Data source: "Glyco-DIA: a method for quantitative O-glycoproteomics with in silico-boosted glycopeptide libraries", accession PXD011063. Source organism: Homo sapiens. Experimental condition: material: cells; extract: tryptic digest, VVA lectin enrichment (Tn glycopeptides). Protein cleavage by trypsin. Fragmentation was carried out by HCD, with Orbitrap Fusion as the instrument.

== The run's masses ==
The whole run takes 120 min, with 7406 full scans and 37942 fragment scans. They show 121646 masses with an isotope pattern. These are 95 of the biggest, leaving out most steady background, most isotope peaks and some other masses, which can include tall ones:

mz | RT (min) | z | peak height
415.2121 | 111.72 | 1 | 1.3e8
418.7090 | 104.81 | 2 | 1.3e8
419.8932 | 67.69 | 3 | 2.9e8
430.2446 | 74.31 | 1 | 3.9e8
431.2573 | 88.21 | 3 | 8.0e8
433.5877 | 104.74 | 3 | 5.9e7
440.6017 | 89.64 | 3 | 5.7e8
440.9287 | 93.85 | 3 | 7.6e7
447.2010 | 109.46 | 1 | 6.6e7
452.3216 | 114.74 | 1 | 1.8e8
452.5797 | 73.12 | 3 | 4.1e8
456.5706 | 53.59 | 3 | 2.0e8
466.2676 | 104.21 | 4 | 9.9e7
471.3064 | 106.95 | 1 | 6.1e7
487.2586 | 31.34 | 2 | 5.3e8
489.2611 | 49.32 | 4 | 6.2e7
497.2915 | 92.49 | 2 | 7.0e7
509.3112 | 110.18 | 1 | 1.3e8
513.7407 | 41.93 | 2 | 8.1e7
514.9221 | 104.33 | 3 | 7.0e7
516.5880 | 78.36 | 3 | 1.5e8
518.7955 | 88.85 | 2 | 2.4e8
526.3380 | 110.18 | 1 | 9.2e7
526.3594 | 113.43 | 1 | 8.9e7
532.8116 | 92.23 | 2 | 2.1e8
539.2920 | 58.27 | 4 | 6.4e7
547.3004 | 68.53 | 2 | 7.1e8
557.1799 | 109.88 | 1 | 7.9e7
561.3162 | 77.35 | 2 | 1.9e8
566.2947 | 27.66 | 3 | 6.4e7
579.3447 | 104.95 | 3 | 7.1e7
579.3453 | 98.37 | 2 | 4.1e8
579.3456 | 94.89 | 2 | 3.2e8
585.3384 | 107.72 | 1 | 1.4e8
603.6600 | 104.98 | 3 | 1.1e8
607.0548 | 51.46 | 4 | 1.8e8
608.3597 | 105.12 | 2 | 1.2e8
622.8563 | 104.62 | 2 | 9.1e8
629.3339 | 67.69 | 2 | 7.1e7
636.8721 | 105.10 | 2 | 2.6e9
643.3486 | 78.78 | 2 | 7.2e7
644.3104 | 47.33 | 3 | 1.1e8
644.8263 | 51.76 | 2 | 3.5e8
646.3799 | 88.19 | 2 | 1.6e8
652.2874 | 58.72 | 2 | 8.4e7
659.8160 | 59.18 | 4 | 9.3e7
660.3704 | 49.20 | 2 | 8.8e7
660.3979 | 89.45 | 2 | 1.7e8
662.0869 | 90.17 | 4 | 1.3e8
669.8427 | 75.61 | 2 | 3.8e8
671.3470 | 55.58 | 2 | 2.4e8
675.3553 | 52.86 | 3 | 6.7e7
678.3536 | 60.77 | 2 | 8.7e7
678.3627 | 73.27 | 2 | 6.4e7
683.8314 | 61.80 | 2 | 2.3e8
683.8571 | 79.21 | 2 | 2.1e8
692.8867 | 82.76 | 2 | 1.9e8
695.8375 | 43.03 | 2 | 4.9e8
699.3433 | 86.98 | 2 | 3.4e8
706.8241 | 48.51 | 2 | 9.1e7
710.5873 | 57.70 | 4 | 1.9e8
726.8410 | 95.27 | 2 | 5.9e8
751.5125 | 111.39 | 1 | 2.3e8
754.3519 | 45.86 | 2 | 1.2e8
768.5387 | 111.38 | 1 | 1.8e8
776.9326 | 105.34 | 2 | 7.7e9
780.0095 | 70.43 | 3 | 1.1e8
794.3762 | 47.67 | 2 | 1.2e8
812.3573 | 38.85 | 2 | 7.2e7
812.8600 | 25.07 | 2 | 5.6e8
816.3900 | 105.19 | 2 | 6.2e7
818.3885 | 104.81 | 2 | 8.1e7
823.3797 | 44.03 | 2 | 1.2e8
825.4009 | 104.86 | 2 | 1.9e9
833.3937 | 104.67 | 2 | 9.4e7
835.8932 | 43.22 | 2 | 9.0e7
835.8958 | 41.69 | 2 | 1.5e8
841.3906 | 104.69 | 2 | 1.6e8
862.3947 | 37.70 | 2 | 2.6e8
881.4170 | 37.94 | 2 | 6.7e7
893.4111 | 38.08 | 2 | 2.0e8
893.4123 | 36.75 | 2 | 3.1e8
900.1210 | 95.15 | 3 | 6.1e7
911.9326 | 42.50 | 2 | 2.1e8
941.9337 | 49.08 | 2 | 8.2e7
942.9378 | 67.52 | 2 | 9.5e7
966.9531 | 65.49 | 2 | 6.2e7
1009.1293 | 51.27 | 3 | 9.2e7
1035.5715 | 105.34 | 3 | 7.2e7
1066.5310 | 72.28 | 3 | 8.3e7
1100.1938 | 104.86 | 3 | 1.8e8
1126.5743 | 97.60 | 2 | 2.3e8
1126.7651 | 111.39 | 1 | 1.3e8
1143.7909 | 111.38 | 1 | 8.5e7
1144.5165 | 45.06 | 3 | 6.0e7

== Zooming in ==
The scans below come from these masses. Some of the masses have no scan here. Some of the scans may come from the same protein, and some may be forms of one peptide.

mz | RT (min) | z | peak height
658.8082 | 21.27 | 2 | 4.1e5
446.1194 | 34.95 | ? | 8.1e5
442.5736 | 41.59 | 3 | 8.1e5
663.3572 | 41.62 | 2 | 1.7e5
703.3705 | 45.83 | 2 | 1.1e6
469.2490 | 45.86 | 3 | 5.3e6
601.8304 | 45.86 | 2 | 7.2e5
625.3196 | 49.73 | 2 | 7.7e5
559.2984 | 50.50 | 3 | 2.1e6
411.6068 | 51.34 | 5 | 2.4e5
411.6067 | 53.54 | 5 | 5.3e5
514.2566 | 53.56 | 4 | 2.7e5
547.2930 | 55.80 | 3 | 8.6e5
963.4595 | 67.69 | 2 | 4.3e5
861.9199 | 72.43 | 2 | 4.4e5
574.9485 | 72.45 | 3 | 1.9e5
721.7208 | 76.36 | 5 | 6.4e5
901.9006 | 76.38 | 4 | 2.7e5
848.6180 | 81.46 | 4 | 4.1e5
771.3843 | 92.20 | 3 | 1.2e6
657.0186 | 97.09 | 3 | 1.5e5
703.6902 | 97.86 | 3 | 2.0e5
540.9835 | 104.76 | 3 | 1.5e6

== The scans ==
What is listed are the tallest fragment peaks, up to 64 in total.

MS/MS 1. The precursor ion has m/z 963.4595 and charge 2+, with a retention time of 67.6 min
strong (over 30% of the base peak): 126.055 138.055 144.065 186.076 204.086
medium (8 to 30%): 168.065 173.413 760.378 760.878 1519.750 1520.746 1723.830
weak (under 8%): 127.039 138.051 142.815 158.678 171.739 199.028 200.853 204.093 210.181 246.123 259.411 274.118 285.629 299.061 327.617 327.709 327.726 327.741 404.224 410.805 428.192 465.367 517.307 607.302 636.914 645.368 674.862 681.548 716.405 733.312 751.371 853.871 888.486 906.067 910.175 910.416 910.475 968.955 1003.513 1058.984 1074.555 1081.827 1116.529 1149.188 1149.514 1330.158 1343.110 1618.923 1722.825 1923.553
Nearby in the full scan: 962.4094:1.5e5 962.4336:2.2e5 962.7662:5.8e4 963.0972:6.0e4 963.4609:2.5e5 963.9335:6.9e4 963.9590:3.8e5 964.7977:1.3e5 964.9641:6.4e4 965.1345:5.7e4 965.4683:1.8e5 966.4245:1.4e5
Fragment annotation: ox HexNAc fragment at 138.055, ox HexNAc fragment at 144.065, ox HexNAc-2H2O at 168.065, ox HexNAc-H2O at 186.076, ox HexNAc at 204.086, a2 at 246.123, b2 at 274.118, y3 at 404.224, b4-H2O at 428.192, y4 at 517.307, y5 at 645.368, y6 at 716.405, b7 at 733.312, Y0++ at 760.378, Y0++ 13C at 760.878, y8 at 888.486, y9 at 1003.513, y10 at 1074.555, b11 at 1116.529, Y0 at 1519.750, Y0 13C at 1520.746, Y1 at 1722.825, Y1 13C at 1723.830
Match: SWTAADTAAQITQR with O-linked sugar of composition HexNAc2 (+406.159 Da) (unlocalised) (high, 90%)
From: HLA class I histocompatibility antigen, B alpha chain (HLA-B, P01889) (or a close relative)

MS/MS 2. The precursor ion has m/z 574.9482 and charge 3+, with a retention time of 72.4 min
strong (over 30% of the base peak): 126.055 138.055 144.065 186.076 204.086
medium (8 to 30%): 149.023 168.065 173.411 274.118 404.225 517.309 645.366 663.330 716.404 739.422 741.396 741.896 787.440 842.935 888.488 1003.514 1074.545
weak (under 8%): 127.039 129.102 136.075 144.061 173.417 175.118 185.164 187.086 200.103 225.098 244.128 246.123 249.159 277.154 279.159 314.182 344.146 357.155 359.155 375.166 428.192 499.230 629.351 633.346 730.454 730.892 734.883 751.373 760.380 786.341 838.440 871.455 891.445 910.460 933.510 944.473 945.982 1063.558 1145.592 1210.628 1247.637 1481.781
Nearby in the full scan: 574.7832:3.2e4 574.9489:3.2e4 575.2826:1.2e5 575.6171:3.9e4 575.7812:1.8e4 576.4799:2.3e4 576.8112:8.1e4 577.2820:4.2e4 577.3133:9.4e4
Fragment annotation: ox HexNAc fragment at 138.055, ox HexNAc fragment at 144.065, ox HexNAc-2H2O at 168.065, y1 at 175.118, ox HexNAc-H2O at 186.076, internal AQ at 200.103, ox HexNAc at 204.086, internal TAA at 244.128, a2 at 246.123, b2 at 274.118, y5-H2O++ at 314.182, b3-H2O at 357.155, internal TAAD at 359.155, b3 at 375.166, y3 at 404.225, b4-H2O at 428.192, b5-H2O at 499.230, y4 at 517.309, y5 at 645.366, y6 at 716.404, Y0++ at 760.380, b8-H2O at 786.341, y7 at 787.440, y8-NH3 at 871.455, y8 at 888.488, y9 at 1003.514, y10 at 1074.545, y11 at 1145.592
Match: SWTAADTAAQITQR plus O-linked sugar of composition HexNAc1 (+203.079 Da), site not determined (high, 90%)
From: HLA class I histocompatibility antigen, B alpha chain (HLA-B, P01889) (or a close relative)

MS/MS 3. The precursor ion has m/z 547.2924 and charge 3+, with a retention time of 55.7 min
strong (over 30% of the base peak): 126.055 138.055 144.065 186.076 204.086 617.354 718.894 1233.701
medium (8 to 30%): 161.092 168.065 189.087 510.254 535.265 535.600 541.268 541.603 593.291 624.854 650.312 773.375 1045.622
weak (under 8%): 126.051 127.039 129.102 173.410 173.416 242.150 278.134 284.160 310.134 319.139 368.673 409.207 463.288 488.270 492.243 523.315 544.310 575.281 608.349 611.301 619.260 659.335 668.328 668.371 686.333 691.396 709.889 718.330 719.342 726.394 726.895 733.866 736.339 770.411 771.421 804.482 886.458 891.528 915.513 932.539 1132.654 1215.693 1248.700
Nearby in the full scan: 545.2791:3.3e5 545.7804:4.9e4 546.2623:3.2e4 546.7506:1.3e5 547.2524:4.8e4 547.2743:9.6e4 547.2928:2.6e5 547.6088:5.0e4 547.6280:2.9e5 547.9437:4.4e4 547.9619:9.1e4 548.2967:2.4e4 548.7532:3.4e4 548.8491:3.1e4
Fragment annotation: y1-H2O at 129.102, ox HexNAc fragment at 138.055, ox HexNAc fragment at 144.065, a2 at 161.092, ox HexNAc-2H2O at 168.065, ox HexNAc-H2O at 186.076, b2 at 189.087, ox HexNAc at 204.086, internal LQ at 242.150, b3-H2O at 284.160, y4 at 463.288, y9++ at 523.315, Y0++ at 617.354, y6 at 691.396, Y1++ at 718.894, b7 at 771.421, y7 at 804.482, y8-NH3 at 915.513, y8 at 932.539, y9 at 1045.622, y10 at 1132.654, Y0 at 1233.701
Match: TSLQILDKSTK, carrying O-linked sugar of composition HexNAc2 (+406.159 Da) at an undetermined site (high, 90%)
From: Ribitol-5-phosphate xylosyltransferase 1 (RXYLT1, Q9Y2B1)

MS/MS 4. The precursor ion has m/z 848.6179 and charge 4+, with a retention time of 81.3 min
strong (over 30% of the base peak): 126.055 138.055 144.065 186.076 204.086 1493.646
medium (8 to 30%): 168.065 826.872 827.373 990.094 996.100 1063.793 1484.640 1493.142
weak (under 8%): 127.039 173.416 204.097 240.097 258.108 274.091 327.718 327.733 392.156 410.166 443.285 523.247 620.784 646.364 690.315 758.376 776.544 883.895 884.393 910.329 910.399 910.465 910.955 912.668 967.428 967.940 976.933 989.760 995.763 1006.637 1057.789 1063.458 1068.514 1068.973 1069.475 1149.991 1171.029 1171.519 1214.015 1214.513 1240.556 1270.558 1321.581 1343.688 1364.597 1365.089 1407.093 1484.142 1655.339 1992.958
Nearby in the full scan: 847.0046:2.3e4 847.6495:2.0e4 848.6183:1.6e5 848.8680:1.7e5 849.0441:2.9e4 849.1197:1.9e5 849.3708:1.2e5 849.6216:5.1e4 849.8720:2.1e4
Fragment annotation: nothing assigned
Match: no peptide assigned

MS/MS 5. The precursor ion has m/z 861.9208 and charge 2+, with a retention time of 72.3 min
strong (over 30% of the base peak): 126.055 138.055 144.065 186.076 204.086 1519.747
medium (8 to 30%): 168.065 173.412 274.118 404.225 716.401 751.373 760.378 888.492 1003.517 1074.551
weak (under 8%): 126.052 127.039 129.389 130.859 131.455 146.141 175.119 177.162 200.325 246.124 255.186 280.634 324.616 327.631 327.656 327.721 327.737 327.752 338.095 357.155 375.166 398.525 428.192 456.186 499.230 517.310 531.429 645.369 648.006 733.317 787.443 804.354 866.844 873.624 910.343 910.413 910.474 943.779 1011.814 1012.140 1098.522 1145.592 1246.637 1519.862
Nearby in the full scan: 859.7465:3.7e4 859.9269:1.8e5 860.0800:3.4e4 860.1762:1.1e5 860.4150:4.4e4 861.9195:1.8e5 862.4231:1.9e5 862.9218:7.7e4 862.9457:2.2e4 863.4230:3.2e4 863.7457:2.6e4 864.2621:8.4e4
Fragment annotation: ox HexNAc fragment at 138.055, ox HexNAc fragment at 144.065, ox HexNAc-2H2O at 168.065, y1 at 175.119, ox HexNAc-H2O at 186.076, ox HexNAc at 204.086, a2 at 246.124, b2 at 274.118, b3-H2O at 357.155, b3 at 375.166, y3 at 404.225, b4-H2O at 428.192, b5-H2O at 499.230, y4 at 517.310, y5 at 645.369, y6 at 716.401, b7 at 733.317, Y0++ at 760.378, y7 at 787.443, b8 at 804.354, y8 at 888.492, y9 at 1003.517, y10 at 1074.551, b11-H2O at 1098.522, y11 at 1145.592, y12 at 1246.637, Y0 at 1519.747
Match: SWTAADTAAQITQR plus O-linked sugar of composition HexNAc1 (+203.079 Da), site not determined (high, 90%)
From: HLA class I histocompatibility antigen, B alpha chain (HLA-B, P01889) (or a close relative)

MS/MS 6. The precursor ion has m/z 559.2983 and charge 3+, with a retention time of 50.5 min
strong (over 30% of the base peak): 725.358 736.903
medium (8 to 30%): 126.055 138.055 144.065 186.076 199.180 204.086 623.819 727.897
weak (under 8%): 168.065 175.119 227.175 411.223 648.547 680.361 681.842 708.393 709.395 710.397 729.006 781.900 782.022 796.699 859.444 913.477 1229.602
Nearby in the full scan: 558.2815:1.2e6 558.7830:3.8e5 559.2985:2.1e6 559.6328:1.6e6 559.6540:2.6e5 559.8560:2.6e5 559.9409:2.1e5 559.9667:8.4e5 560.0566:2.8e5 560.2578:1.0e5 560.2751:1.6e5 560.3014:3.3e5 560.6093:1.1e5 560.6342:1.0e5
Fragment annotation: nothing assigned
Match: no peptide assigned

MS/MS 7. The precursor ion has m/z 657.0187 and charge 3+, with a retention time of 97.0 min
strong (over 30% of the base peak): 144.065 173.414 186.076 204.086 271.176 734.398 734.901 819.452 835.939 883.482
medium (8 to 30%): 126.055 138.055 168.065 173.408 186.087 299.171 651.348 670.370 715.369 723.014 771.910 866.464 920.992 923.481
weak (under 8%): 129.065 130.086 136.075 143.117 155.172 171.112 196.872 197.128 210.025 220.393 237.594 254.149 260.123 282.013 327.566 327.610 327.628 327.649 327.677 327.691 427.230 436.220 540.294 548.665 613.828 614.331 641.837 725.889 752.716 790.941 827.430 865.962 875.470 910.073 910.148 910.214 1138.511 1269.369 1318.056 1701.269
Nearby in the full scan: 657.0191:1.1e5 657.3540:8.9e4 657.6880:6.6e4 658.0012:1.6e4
Fragment annotation: b2 at 129.065, y1-NH3 at 130.086, imm Y at 136.075, ox HexNAc fragment at 138.055, internal GL-CO at 143.117, ox HexNAc fragment at 144.065, ox HexNAc-2H2O at 168.065, internal GL at 171.112, ox HexNAc-H2O at 186.076, b3 at 186.087, ox HexNAc at 204.086, internal TTG at 260.123, a4 at 271.176, b4 at 299.171, b5 at 427.230, y10++ at 540.294, y11++ at 613.828, y11++ 13C at 614.331, y12++ at 670.370, y13-NH3++ at 725.889, y13++ at 734.398, y13++ 13C at 734.901, y14++ at 790.941, y15++ at 819.452, Y0++ at 883.482, y9 at 923.481
Match: GAGLQLFRPSGITTGYK and O-linked sugar of composition HexNAc1 (+203.079 Da), position not fixed by the fragments (high, 90%)
From: Beta-1,4-galactosyltransferase 7 (B4GALT7, Q9UBV7)

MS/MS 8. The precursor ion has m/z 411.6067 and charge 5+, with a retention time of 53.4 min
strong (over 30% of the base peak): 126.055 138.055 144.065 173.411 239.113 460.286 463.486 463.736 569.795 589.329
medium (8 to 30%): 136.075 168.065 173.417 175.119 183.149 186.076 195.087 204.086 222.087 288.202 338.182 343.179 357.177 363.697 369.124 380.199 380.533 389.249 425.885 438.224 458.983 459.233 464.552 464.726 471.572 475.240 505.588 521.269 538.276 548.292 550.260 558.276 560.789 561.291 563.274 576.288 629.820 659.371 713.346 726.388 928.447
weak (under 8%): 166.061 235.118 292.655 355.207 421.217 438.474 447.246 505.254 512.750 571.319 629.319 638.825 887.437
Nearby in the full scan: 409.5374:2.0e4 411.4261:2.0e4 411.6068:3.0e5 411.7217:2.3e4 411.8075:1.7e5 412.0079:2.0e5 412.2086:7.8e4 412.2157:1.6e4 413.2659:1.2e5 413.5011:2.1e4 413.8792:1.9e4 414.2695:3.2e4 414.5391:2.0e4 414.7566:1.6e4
Fragment annotation: ox HexNAc fragment at 138.055, ox HexNAc fragment at 144.065, ox HexNAc-2H2O at 168.065, y1 at 175.119, ox HexNAc-H2O at 186.076, ox HexNAc at 204.086, internal HP at 235.118, b2 at 239.113, y2 at 288.202, b3 at 338.182, b6++ at 357.177, y6++ at 363.697, y10+++ at 380.199, y10+++ 13C at 380.533, y3 at 389.249, y11+++ at 425.885, y4 at 460.286, Y0++++ at 463.486, Y0++++ 13C at 463.736, b12+++ at 464.552, y8++ at 464.726, y12+++ at 471.572, internal HVTH at 475.240, y13+++ at 505.254, y9++ at 521.269, y14+++ at 538.276, a5 at 548.292, internal PISDH at 550.260, b5-H2O at 558.276, y10-H2O++ at 560.789, y10-H2O++ 13C at 561.291, b10++ at 563.274, y10++ at 569.795, y5-H2O at 571.319, b5 at 576.288, y5 at 589.329, y11-H2O++ at 629.319, y11-H2O++ 13C at 629.820, b6 at 713.346, y6 at 726.388, y8 at 928.447
Match: THVTHHPISDHEATLR plus O-linked sugar of composition HexNAc1 (+203.079 Da), site not determined (high, 90%)
From: HLA class I histocompatibility antigen, B alpha chain (HLA-B, P01889) (or a close relative)

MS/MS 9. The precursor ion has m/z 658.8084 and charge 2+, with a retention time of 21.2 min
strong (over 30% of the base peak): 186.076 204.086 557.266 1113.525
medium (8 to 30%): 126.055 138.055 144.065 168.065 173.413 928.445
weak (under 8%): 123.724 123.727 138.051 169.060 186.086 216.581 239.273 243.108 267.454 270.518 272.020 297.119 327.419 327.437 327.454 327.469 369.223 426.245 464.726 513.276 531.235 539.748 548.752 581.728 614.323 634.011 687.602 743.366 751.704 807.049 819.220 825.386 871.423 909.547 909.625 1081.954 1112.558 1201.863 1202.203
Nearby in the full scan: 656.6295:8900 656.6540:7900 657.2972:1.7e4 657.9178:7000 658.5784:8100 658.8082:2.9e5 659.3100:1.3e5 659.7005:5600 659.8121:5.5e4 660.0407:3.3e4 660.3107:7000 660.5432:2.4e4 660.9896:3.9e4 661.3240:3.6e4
Fragment annotation: ox HexNAc fragment at 138.055, ox HexNAc fragment at 144.065, ox HexNAc-2H2O at 168.065, b2-NH3 at 169.060, ox HexNAc-H2O at 186.076, b2 at 186.086, ox HexNAc at 204.086, b3 at 243.108, y3 at 369.223, y4 at 426.245, y9++ at 464.726, y5 at 513.276, Y0++ at 557.266, y6 at 614.323, y7 at 743.366, y8 at 871.423, y9 at 928.445, Y0 at 1113.525
Match: GQGQETSGPPR, carrying O-linked sugar of composition HexNAc1 (+203.079 Da) at an undetermined site (high, 90%)
From: Beta-1,4-galactosyltransferase 7 (B4GALT7, Q9UBV7)

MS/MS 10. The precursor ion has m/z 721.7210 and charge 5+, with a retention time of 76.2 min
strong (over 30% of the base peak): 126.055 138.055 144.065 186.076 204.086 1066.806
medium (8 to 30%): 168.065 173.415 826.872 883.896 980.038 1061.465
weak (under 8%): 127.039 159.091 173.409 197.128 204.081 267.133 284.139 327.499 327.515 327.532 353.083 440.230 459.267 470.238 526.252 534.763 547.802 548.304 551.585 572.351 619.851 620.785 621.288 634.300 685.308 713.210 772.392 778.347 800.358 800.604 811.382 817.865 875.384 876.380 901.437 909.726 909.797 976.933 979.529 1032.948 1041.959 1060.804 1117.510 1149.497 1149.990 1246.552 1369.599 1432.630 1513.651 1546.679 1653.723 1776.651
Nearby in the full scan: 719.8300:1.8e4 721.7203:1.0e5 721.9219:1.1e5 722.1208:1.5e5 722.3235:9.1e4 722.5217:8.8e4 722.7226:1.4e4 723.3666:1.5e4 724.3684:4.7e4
Fragment annotation: ox HexNAc fragment at 138.055, ox HexNAc fragment at 144.065, imm W at 159.091, ox HexNAc-2H2O at 168.065, ox HexNAc-H2O at 186.076, ox HexNAc at 204.086, internal PW at 284.139, y3 at 440.230, y7++ at 470.238, y8-NH3++ at 526.252, y8++ at 534.763, y13+++ at 551.585, y10++ at 620.785, y10++ 13C at 621.288, y11++ at 685.308, b7 at 772.392, y12++ at 778.347, Y0++++ at 800.358, Y0++++ 13C at 800.604, y6 at 811.382, y13-H2O++ at 817.865, y13++ at 826.872, y14-NH3++ at 875.384, y14++ at 883.896, b8 at 901.437, y15++ at 976.933, y16-NH3++ at 1032.948, Y0+++ at 1066.806, b10 at 1117.510, y18++ at 1149.497, y18++ 13C at 1149.990, b11 at 1246.552, y11 at 1369.599, b12 at 1432.630, b13 at 1546.679
Match: GREQSTLESEEWNPWEGDEKNEQQHR and O-linked sugar of composition HexNAc2 (+406.159 Da), position not fixed by the fragments (high, 90%)
From: Ribitol-5-phosphate xylosyltransferase 1 (RXYLT1, Q9Y2B1)

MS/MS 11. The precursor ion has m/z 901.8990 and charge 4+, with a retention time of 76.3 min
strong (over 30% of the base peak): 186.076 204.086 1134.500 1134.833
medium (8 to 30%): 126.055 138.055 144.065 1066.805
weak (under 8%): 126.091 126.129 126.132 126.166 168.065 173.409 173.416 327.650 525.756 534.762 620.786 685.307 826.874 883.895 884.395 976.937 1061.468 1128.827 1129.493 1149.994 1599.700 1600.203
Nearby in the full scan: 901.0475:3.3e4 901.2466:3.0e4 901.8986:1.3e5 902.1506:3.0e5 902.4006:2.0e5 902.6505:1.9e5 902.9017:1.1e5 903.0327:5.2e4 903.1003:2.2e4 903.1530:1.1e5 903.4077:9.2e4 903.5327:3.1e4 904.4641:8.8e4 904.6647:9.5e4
Fragment annotation: nothing assigned
Match: no reliable match

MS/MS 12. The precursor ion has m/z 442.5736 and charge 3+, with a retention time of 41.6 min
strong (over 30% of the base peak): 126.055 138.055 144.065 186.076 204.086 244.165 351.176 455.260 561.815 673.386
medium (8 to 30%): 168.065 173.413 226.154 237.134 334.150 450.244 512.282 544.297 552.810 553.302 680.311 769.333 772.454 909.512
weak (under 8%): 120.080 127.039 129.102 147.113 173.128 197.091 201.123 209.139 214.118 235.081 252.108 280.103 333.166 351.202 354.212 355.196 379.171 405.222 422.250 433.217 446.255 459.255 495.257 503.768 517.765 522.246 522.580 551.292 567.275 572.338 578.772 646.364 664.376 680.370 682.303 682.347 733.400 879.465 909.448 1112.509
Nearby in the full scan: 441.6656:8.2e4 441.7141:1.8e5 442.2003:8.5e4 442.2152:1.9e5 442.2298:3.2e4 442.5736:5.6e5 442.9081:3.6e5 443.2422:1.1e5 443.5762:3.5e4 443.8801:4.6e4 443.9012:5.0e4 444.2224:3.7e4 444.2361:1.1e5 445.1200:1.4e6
Fragment annotation: y1-H2O at 129.102, ox HexNAc fragment at 138.055, ox HexNAc fragment at 144.065, y1 at 147.113, ox HexNAc-2H2O at 168.065, internal VT-CO at 173.128, ox HexNAc-H2O at 186.076, b2-NH3 at 197.091, internal VT at 201.123, ox HexNAc at 204.086, internal HV-CO at 209.139, b2 at 214.118, y2-H2O at 226.154, internal HV at 237.134, y2 at 244.165, internal NH at 252.108, b3-H2O at 333.166, b3-NH3 at 334.150, b3 at 351.176, y3-H2O at 354.212, y3-NH3 at 355.196, a4 at 422.250, b4-NH3 at 433.217, y8-H2O++ at 446.255, b4 at 450.244, y8++ at 455.260, y4 at 459.255, y9-NH3++ at 503.768, y9++ at 512.282, b5 at 551.292, Y0++ at 561.815, y5 at 572.338, b6-H2O at 646.364, b6 at 664.376, y6 at 673.386, b7-H2O at 733.400, y7 at 772.454, b8 at 879.465, y8 at 909.512
Match: VNHVTLSQPK + O-linked sugar of composition HexNAc1 (+203.079 Da) (site open) (high, 90%)
From: Beta-2-microglobulin (B2M, P61769)

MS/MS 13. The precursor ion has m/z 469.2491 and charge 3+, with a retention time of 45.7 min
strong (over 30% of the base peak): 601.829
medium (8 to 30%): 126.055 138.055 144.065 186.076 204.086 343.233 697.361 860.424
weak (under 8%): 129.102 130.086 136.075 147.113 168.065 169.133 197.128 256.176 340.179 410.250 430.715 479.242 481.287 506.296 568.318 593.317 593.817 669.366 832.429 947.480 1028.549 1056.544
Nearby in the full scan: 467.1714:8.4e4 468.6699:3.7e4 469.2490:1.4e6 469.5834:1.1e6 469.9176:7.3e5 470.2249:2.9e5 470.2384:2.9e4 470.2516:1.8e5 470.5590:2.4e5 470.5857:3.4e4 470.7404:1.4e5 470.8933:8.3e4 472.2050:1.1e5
Fragment annotation: y1-H2O at 129.102, y1-NH3 at 130.086, imm Y at 136.075, ox HexNAc fragment at 138.055, ox HexNAc fragment at 144.065, y1 at 147.113, ox HexNAc-2H2O at 168.065, internal VP-CO at 169.133, ox HexNAc-H2O at 186.076, internal VP at 197.128, ox HexNAc at 204.086, b2 at 256.176, b7-H2O++ at 340.179, y3 at 343.233, b4 at 410.250, b8++ at 430.715, b9++ at 479.242, b5 at 481.287, y4 at 506.296, b6 at 568.318, Y0++ at 601.829, a7 at 669.366, b7 at 697.361, a8 at 832.429, b8 at 860.424, y9 at 947.480, a10 at 1028.549, b10 at 1056.544
Match: RVPGAS[Glycan:O-HexNAc1]EYPVK (high, 90%)
From: Cell adhesion molecule-related/down-regulated by oncogenes (CDON, Q4KMG0)

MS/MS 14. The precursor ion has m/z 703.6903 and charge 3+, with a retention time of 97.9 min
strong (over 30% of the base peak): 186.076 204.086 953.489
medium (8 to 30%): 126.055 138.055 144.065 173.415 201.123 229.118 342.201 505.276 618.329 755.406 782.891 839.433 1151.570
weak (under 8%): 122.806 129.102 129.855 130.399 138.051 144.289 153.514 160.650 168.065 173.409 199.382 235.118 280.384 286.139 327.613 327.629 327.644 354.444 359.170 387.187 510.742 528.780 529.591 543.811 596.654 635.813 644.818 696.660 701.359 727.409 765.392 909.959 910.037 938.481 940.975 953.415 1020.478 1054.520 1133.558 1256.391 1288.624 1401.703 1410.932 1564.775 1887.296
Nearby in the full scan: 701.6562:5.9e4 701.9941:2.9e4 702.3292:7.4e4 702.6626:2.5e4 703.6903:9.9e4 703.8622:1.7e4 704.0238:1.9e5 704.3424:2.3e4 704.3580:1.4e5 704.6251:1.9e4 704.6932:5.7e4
Fragment annotation: y1-H2O at 129.102, ox HexNAc fragment at 138.055, ox HexNAc fragment at 144.065, ox HexNAc-2H2O at 168.065, ox HexNAc-H2O at 186.076, a2 at 201.123, ox HexNAc at 204.086, b2 at 229.118, internal HP at 235.118, internal PST at 286.139, b3 at 342.201, internal PGGF at 359.170, internal PSTT at 387.187, y5 at 505.276, y12-H2O++ at 635.813, y12++ at 644.818, b12++ at 701.359, a6 at 727.409, b6 at 755.406, y7 at 765.392, y14++ at 782.891, y15++ at 839.433, Y0++ at 953.489, y10 at 1054.520, y11-H2O at 1133.558, y11 at 1151.570, y12 at 1288.624, b12 at 1401.703, y14 at 1564.775
Match: DIIYLHPSTTPYPGGFK, carrying O-linked sugar of composition HexNAc1 (+203.079 Da) at an undetermined site (high, 90%)
From: Ly6/PLAUR domain-containing protein 6 (LYPD6, Q86Y78)

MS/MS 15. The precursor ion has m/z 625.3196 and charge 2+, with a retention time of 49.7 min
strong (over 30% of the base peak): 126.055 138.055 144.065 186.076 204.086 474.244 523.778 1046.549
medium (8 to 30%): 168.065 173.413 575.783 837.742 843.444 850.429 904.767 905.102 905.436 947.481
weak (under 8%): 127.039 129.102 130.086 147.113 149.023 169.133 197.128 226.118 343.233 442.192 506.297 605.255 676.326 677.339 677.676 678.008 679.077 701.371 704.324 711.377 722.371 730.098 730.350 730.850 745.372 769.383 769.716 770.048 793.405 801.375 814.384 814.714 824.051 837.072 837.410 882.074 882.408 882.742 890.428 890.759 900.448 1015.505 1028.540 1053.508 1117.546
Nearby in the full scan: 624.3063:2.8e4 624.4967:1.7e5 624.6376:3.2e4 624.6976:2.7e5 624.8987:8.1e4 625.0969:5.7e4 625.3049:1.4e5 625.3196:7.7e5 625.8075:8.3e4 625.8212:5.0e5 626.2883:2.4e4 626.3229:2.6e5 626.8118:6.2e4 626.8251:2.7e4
Fragment annotation: y1-H2O at 129.102, y1-NH3 at 130.086, ox HexNAc fragment at 138.055, ox HexNAc fragment at 144.065, y1 at 147.113, ox HexNAc-2H2O at 168.065, a2 at 169.133, ox HexNAc-H2O at 186.076, b2 at 197.128, ox HexNAc at 204.086, internal PGA at 226.118, y3 at 343.233, internal PGASE at 442.192, y9++ at 474.244, y4 at 506.297, Y0++ at 523.778, internal PGASEY at 605.255, a7 at 676.326, b7 at 704.324, y6 at 722.371, y7 at 793.405, b8 at 801.375, y8 at 850.429, b9 at 900.448, y9 at 947.481, Y0 at 1046.549
Match: VPGAS[Glycan:O-HexNAc1]EYPVK (high, 90%)
From: Cell adhesion molecule-related/down-regulated by oncogenes (CDON, Q4KMG0)

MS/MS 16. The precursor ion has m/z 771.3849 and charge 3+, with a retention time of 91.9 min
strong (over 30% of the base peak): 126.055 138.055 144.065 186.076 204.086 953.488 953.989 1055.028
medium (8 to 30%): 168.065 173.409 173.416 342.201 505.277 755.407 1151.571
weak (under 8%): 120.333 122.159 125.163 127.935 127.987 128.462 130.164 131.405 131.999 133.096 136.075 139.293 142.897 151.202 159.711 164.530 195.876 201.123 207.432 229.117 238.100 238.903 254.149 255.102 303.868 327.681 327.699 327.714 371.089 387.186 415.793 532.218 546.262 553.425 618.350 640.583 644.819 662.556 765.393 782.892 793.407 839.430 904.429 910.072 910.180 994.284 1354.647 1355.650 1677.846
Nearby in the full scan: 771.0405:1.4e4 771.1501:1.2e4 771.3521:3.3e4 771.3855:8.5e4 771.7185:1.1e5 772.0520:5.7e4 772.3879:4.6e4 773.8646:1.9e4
Fragment annotation: nothing assigned
Match: no confident match

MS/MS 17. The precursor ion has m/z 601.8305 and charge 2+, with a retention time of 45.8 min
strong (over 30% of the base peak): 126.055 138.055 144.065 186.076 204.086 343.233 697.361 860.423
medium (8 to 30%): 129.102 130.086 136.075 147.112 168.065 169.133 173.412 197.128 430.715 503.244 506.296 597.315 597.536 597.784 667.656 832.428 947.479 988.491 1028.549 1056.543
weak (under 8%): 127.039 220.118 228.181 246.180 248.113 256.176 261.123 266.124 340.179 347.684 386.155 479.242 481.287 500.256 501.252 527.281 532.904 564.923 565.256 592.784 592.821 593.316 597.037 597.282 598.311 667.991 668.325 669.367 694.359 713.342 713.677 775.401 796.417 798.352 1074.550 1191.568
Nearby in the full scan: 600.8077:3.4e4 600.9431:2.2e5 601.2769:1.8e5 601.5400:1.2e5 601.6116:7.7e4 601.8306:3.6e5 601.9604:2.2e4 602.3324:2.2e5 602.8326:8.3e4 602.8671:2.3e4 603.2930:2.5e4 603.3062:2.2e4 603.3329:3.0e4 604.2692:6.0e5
Fragment annotation: y1-H2O at 129.102, y1-NH3 at 130.086, imm Y at 136.075, y1 at 147.112, a2 at 228.181, y2 at 246.180, b2 at 256.176, b7-H2O++ at 340.179, y3 at 343.233, b8++ at 430.715, b9++ at 479.242, b5 at 481.287, y4 at 506.296, prec-H2O++ at 592.821, prec-NH3++ at 593.316, a7 at 669.367, b7 at 697.361, y7-H2O at 775.401, a8 at 832.428, b8 at 860.423, y9 at 947.479, a10 at 1028.549, b10 at 1056.543
Match: RVPGASEYPVK (very high, 99%)
From: Cell adhesion molecule-related/down-regulated by oncogenes (CDON, Q4KMG0)

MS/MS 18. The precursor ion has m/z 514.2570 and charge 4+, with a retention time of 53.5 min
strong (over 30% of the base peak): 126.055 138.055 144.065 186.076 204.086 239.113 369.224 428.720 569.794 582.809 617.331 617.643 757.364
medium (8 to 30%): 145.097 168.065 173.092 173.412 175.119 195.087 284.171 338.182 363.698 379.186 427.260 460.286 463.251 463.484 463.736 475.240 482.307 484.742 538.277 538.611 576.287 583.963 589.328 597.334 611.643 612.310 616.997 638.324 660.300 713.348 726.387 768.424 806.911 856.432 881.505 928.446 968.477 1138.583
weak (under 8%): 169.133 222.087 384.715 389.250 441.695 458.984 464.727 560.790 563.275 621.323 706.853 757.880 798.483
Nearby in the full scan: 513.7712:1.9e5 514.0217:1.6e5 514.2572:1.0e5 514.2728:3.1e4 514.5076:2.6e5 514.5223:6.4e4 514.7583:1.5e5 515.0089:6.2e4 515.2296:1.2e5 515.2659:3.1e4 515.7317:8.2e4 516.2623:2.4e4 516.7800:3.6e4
Fragment annotation: ox HexNAc fragment at 138.055, ox HexNAc fragment at 144.065, internal AT-CO at 145.097, ox HexNAc-2H2O at 168.065, internal AT at 173.092, y1 at 175.119, ox HexNAc-H2O at 186.076, ox HexNAc at 204.086, b2 at 239.113, b3 at 338.182, y6++ at 363.698, y3 at 389.250, y4 at 460.286, Y0++++ at 463.484, Y0++++ 13C at 463.736, y8++ at 464.727, internal HVTH at 475.240, y14+++ at 538.277, y14+++ 13C at 538.611, y10-H2O++ at 560.790, b10++ at 563.275, y10++ at 569.794, b5 at 576.287, y15+++ at 583.963, y5 at 589.328, Y0+++ at 617.643, y11++ at 638.324, y12++ at 706.853, b6 at 713.348, y6 at 726.387, y14++ at 806.911, y8 at 928.446, y10 at 1138.583
Match: THVTHHPISDHEATLR with O-linked sugar of composition HexNAc1 (+203.079 Da) (unlocalised) (high, 90%)
From: HLA class I histocompatibility antigen, B alpha chain (HLA-B, P01889) (or a close relative)

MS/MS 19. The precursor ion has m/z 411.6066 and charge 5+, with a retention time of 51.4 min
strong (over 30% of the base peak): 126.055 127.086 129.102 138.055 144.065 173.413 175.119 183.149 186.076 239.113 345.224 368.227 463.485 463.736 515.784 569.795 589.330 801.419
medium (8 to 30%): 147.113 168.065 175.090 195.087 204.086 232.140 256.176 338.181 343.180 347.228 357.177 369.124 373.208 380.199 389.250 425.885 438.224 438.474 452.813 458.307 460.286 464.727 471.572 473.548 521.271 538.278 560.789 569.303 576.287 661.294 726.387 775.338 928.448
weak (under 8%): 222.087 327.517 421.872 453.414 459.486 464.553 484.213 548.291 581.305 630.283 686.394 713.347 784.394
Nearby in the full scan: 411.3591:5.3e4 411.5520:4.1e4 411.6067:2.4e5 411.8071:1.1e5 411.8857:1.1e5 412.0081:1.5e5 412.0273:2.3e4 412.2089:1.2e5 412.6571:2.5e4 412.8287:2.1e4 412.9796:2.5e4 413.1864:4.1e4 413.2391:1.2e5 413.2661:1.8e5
Fragment annotation: ox HexNAc fragment at 138.055, ox HexNAc fragment at 144.065, ox HexNAc-2H2O at 168.065, y1 at 175.119, ox HexNAc-H2O at 186.076, ox HexNAc at 204.086, b2 at 239.113, b3 at 338.181, b6++ at 357.177, y10+++ at 380.199, y3 at 389.250, y11+++ at 425.885, y4 at 460.286, Y0++++ at 463.485, Y0++++ 13C at 463.736, b12+++ at 464.553, y8++ at 464.727, y12+++ at 471.572, y9++ at 521.271, y14+++ at 538.278, a5 at 548.291, y10-H2O++ at 560.789, y10++ at 569.795, b5 at 576.287, y5 at 589.330, b6 at 713.347, y6 at 726.387, y8 at 928.448
Match: THVTHHPISDHEATLR, carrying O-linked sugar of composition HexNAc1 (+203.079 Da) at an undetermined site (high, 90%)
From: HLA class I histocompatibility antigen, B alpha chain (HLA-B, P01889) (or a close relative)

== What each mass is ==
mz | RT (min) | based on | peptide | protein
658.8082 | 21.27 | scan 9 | GQGQETSGPPR + O-linked sugar of composition HexNAc1 (+203.079 Da) (site open) | B4GALT7
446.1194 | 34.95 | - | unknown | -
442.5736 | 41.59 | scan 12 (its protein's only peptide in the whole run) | VNHVTLSQPK and O-linked sugar of composition HexNAc1 (+203.079 Da), position not fixed by the fragments | B2M (rests on one peptide)
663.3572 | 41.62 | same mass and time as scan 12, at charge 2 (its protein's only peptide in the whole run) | VNHVTLSQPK with O-linked sugar of composition HexNAc1 (+203.079 Da) (unlocalised) | B2M (rests on one peptide)
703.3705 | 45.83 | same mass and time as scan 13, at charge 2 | RVPGAS[Glycan:O-HexNAc1]EYPVK | CDON
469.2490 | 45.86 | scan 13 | RVPGAS[Glycan:O-HexNAc1]EYPVK | CDON
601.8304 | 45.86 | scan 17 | RVPGASEYPVK | CDON
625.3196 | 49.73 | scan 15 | VPGAS[Glycan:O-HexNAc1]EYPVK | CDON
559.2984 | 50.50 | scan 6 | unknown | -
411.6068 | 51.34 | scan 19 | THVTHHPISDHEATLR + O-linked sugar of composition HexNAc1 (+203.079 Da) (site open) | HLA-B (or a close relative)
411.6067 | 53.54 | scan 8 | THVTHHPISDHEATLR with O-linked sugar of composition HexNAc1 (+203.079 Da); the site is not settled | HLA-B (or a close relative)
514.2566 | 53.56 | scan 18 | THVTHHPISDHEATLR + O-linked sugar of composition HexNAc1 (+203.079 Da) (site open) | HLA-B (or a close relative)
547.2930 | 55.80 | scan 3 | TSLQILDKSTK, carrying O-linked sugar of composition HexNAc2 (+406.159 Da) at an undetermined site | RXYLT1
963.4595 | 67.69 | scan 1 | SWTAADTAAQITQR and O-linked sugar of composition HexNAc2 (+406.159 Da), position not fixed by the fragments | HLA-B (or a close relative)
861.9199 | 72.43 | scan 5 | SWTAADTAAQITQR plus O-linked sugar of composition HexNAc1 (+203.079 Da), site not determined | HLA-B (or a close relative)
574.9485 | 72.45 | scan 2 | SWTAADTAAQITQR with O-linked sugar of composition HexNAc1 (+203.079 Da); the site is not settled | HLA-B (or a close relative)
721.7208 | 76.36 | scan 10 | GREQSTLESEEWNPWEGDEKNEQQHR with O-linked sugar of composition HexNAc2 (+406.159 Da) (unlocalised) | RXYLT1
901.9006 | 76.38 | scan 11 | unknown | -
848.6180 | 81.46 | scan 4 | unknown | -
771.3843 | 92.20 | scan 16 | unknown | -
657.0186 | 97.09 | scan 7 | GAGLQLFRPSGITTGYK + O-linked sugar of composition HexNAc1 (+203.079 Da) (site open) | B4GALT7
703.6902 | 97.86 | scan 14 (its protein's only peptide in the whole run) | DIIYLHPSTTPYPGGFK plus O-linked sugar of composition HexNAc1 (+203.079 Da), site not determined | LYPD6 (rests on one peptide)
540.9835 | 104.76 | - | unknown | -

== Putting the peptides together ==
- Scans 1, 2, 5, 8, 18 and 19: 2 peptides of HLA class I histocompatibility antigen, B alpha chain (HLA-B, P01889). These scans cover residues 156-169 and 211-226 of its 362 residues. Each could also come from a close relative.
- Scans 3 and 10: 2 peptides of Ribitol-5-phosphate xylosyltransferase 1 (RXYLT1, Q9Y2B1). These scans cover residues 55-80 and 83-93 of its 443 residues.
- Scans 7 and 9: 2 peptides of Beta-1,4-galactosyltransferase 7 (B4GALT7, Q9UBV7). These scans cover residues 63-73 and 237-253 of its 327 residues.
- Scans 13, 15 and 17: 2 peptides of Cell adhesion molecule-related/down-regulated by oncogenes (CDON, Q4KMG0). These scans cover residues 927-937 of its 1287 residues.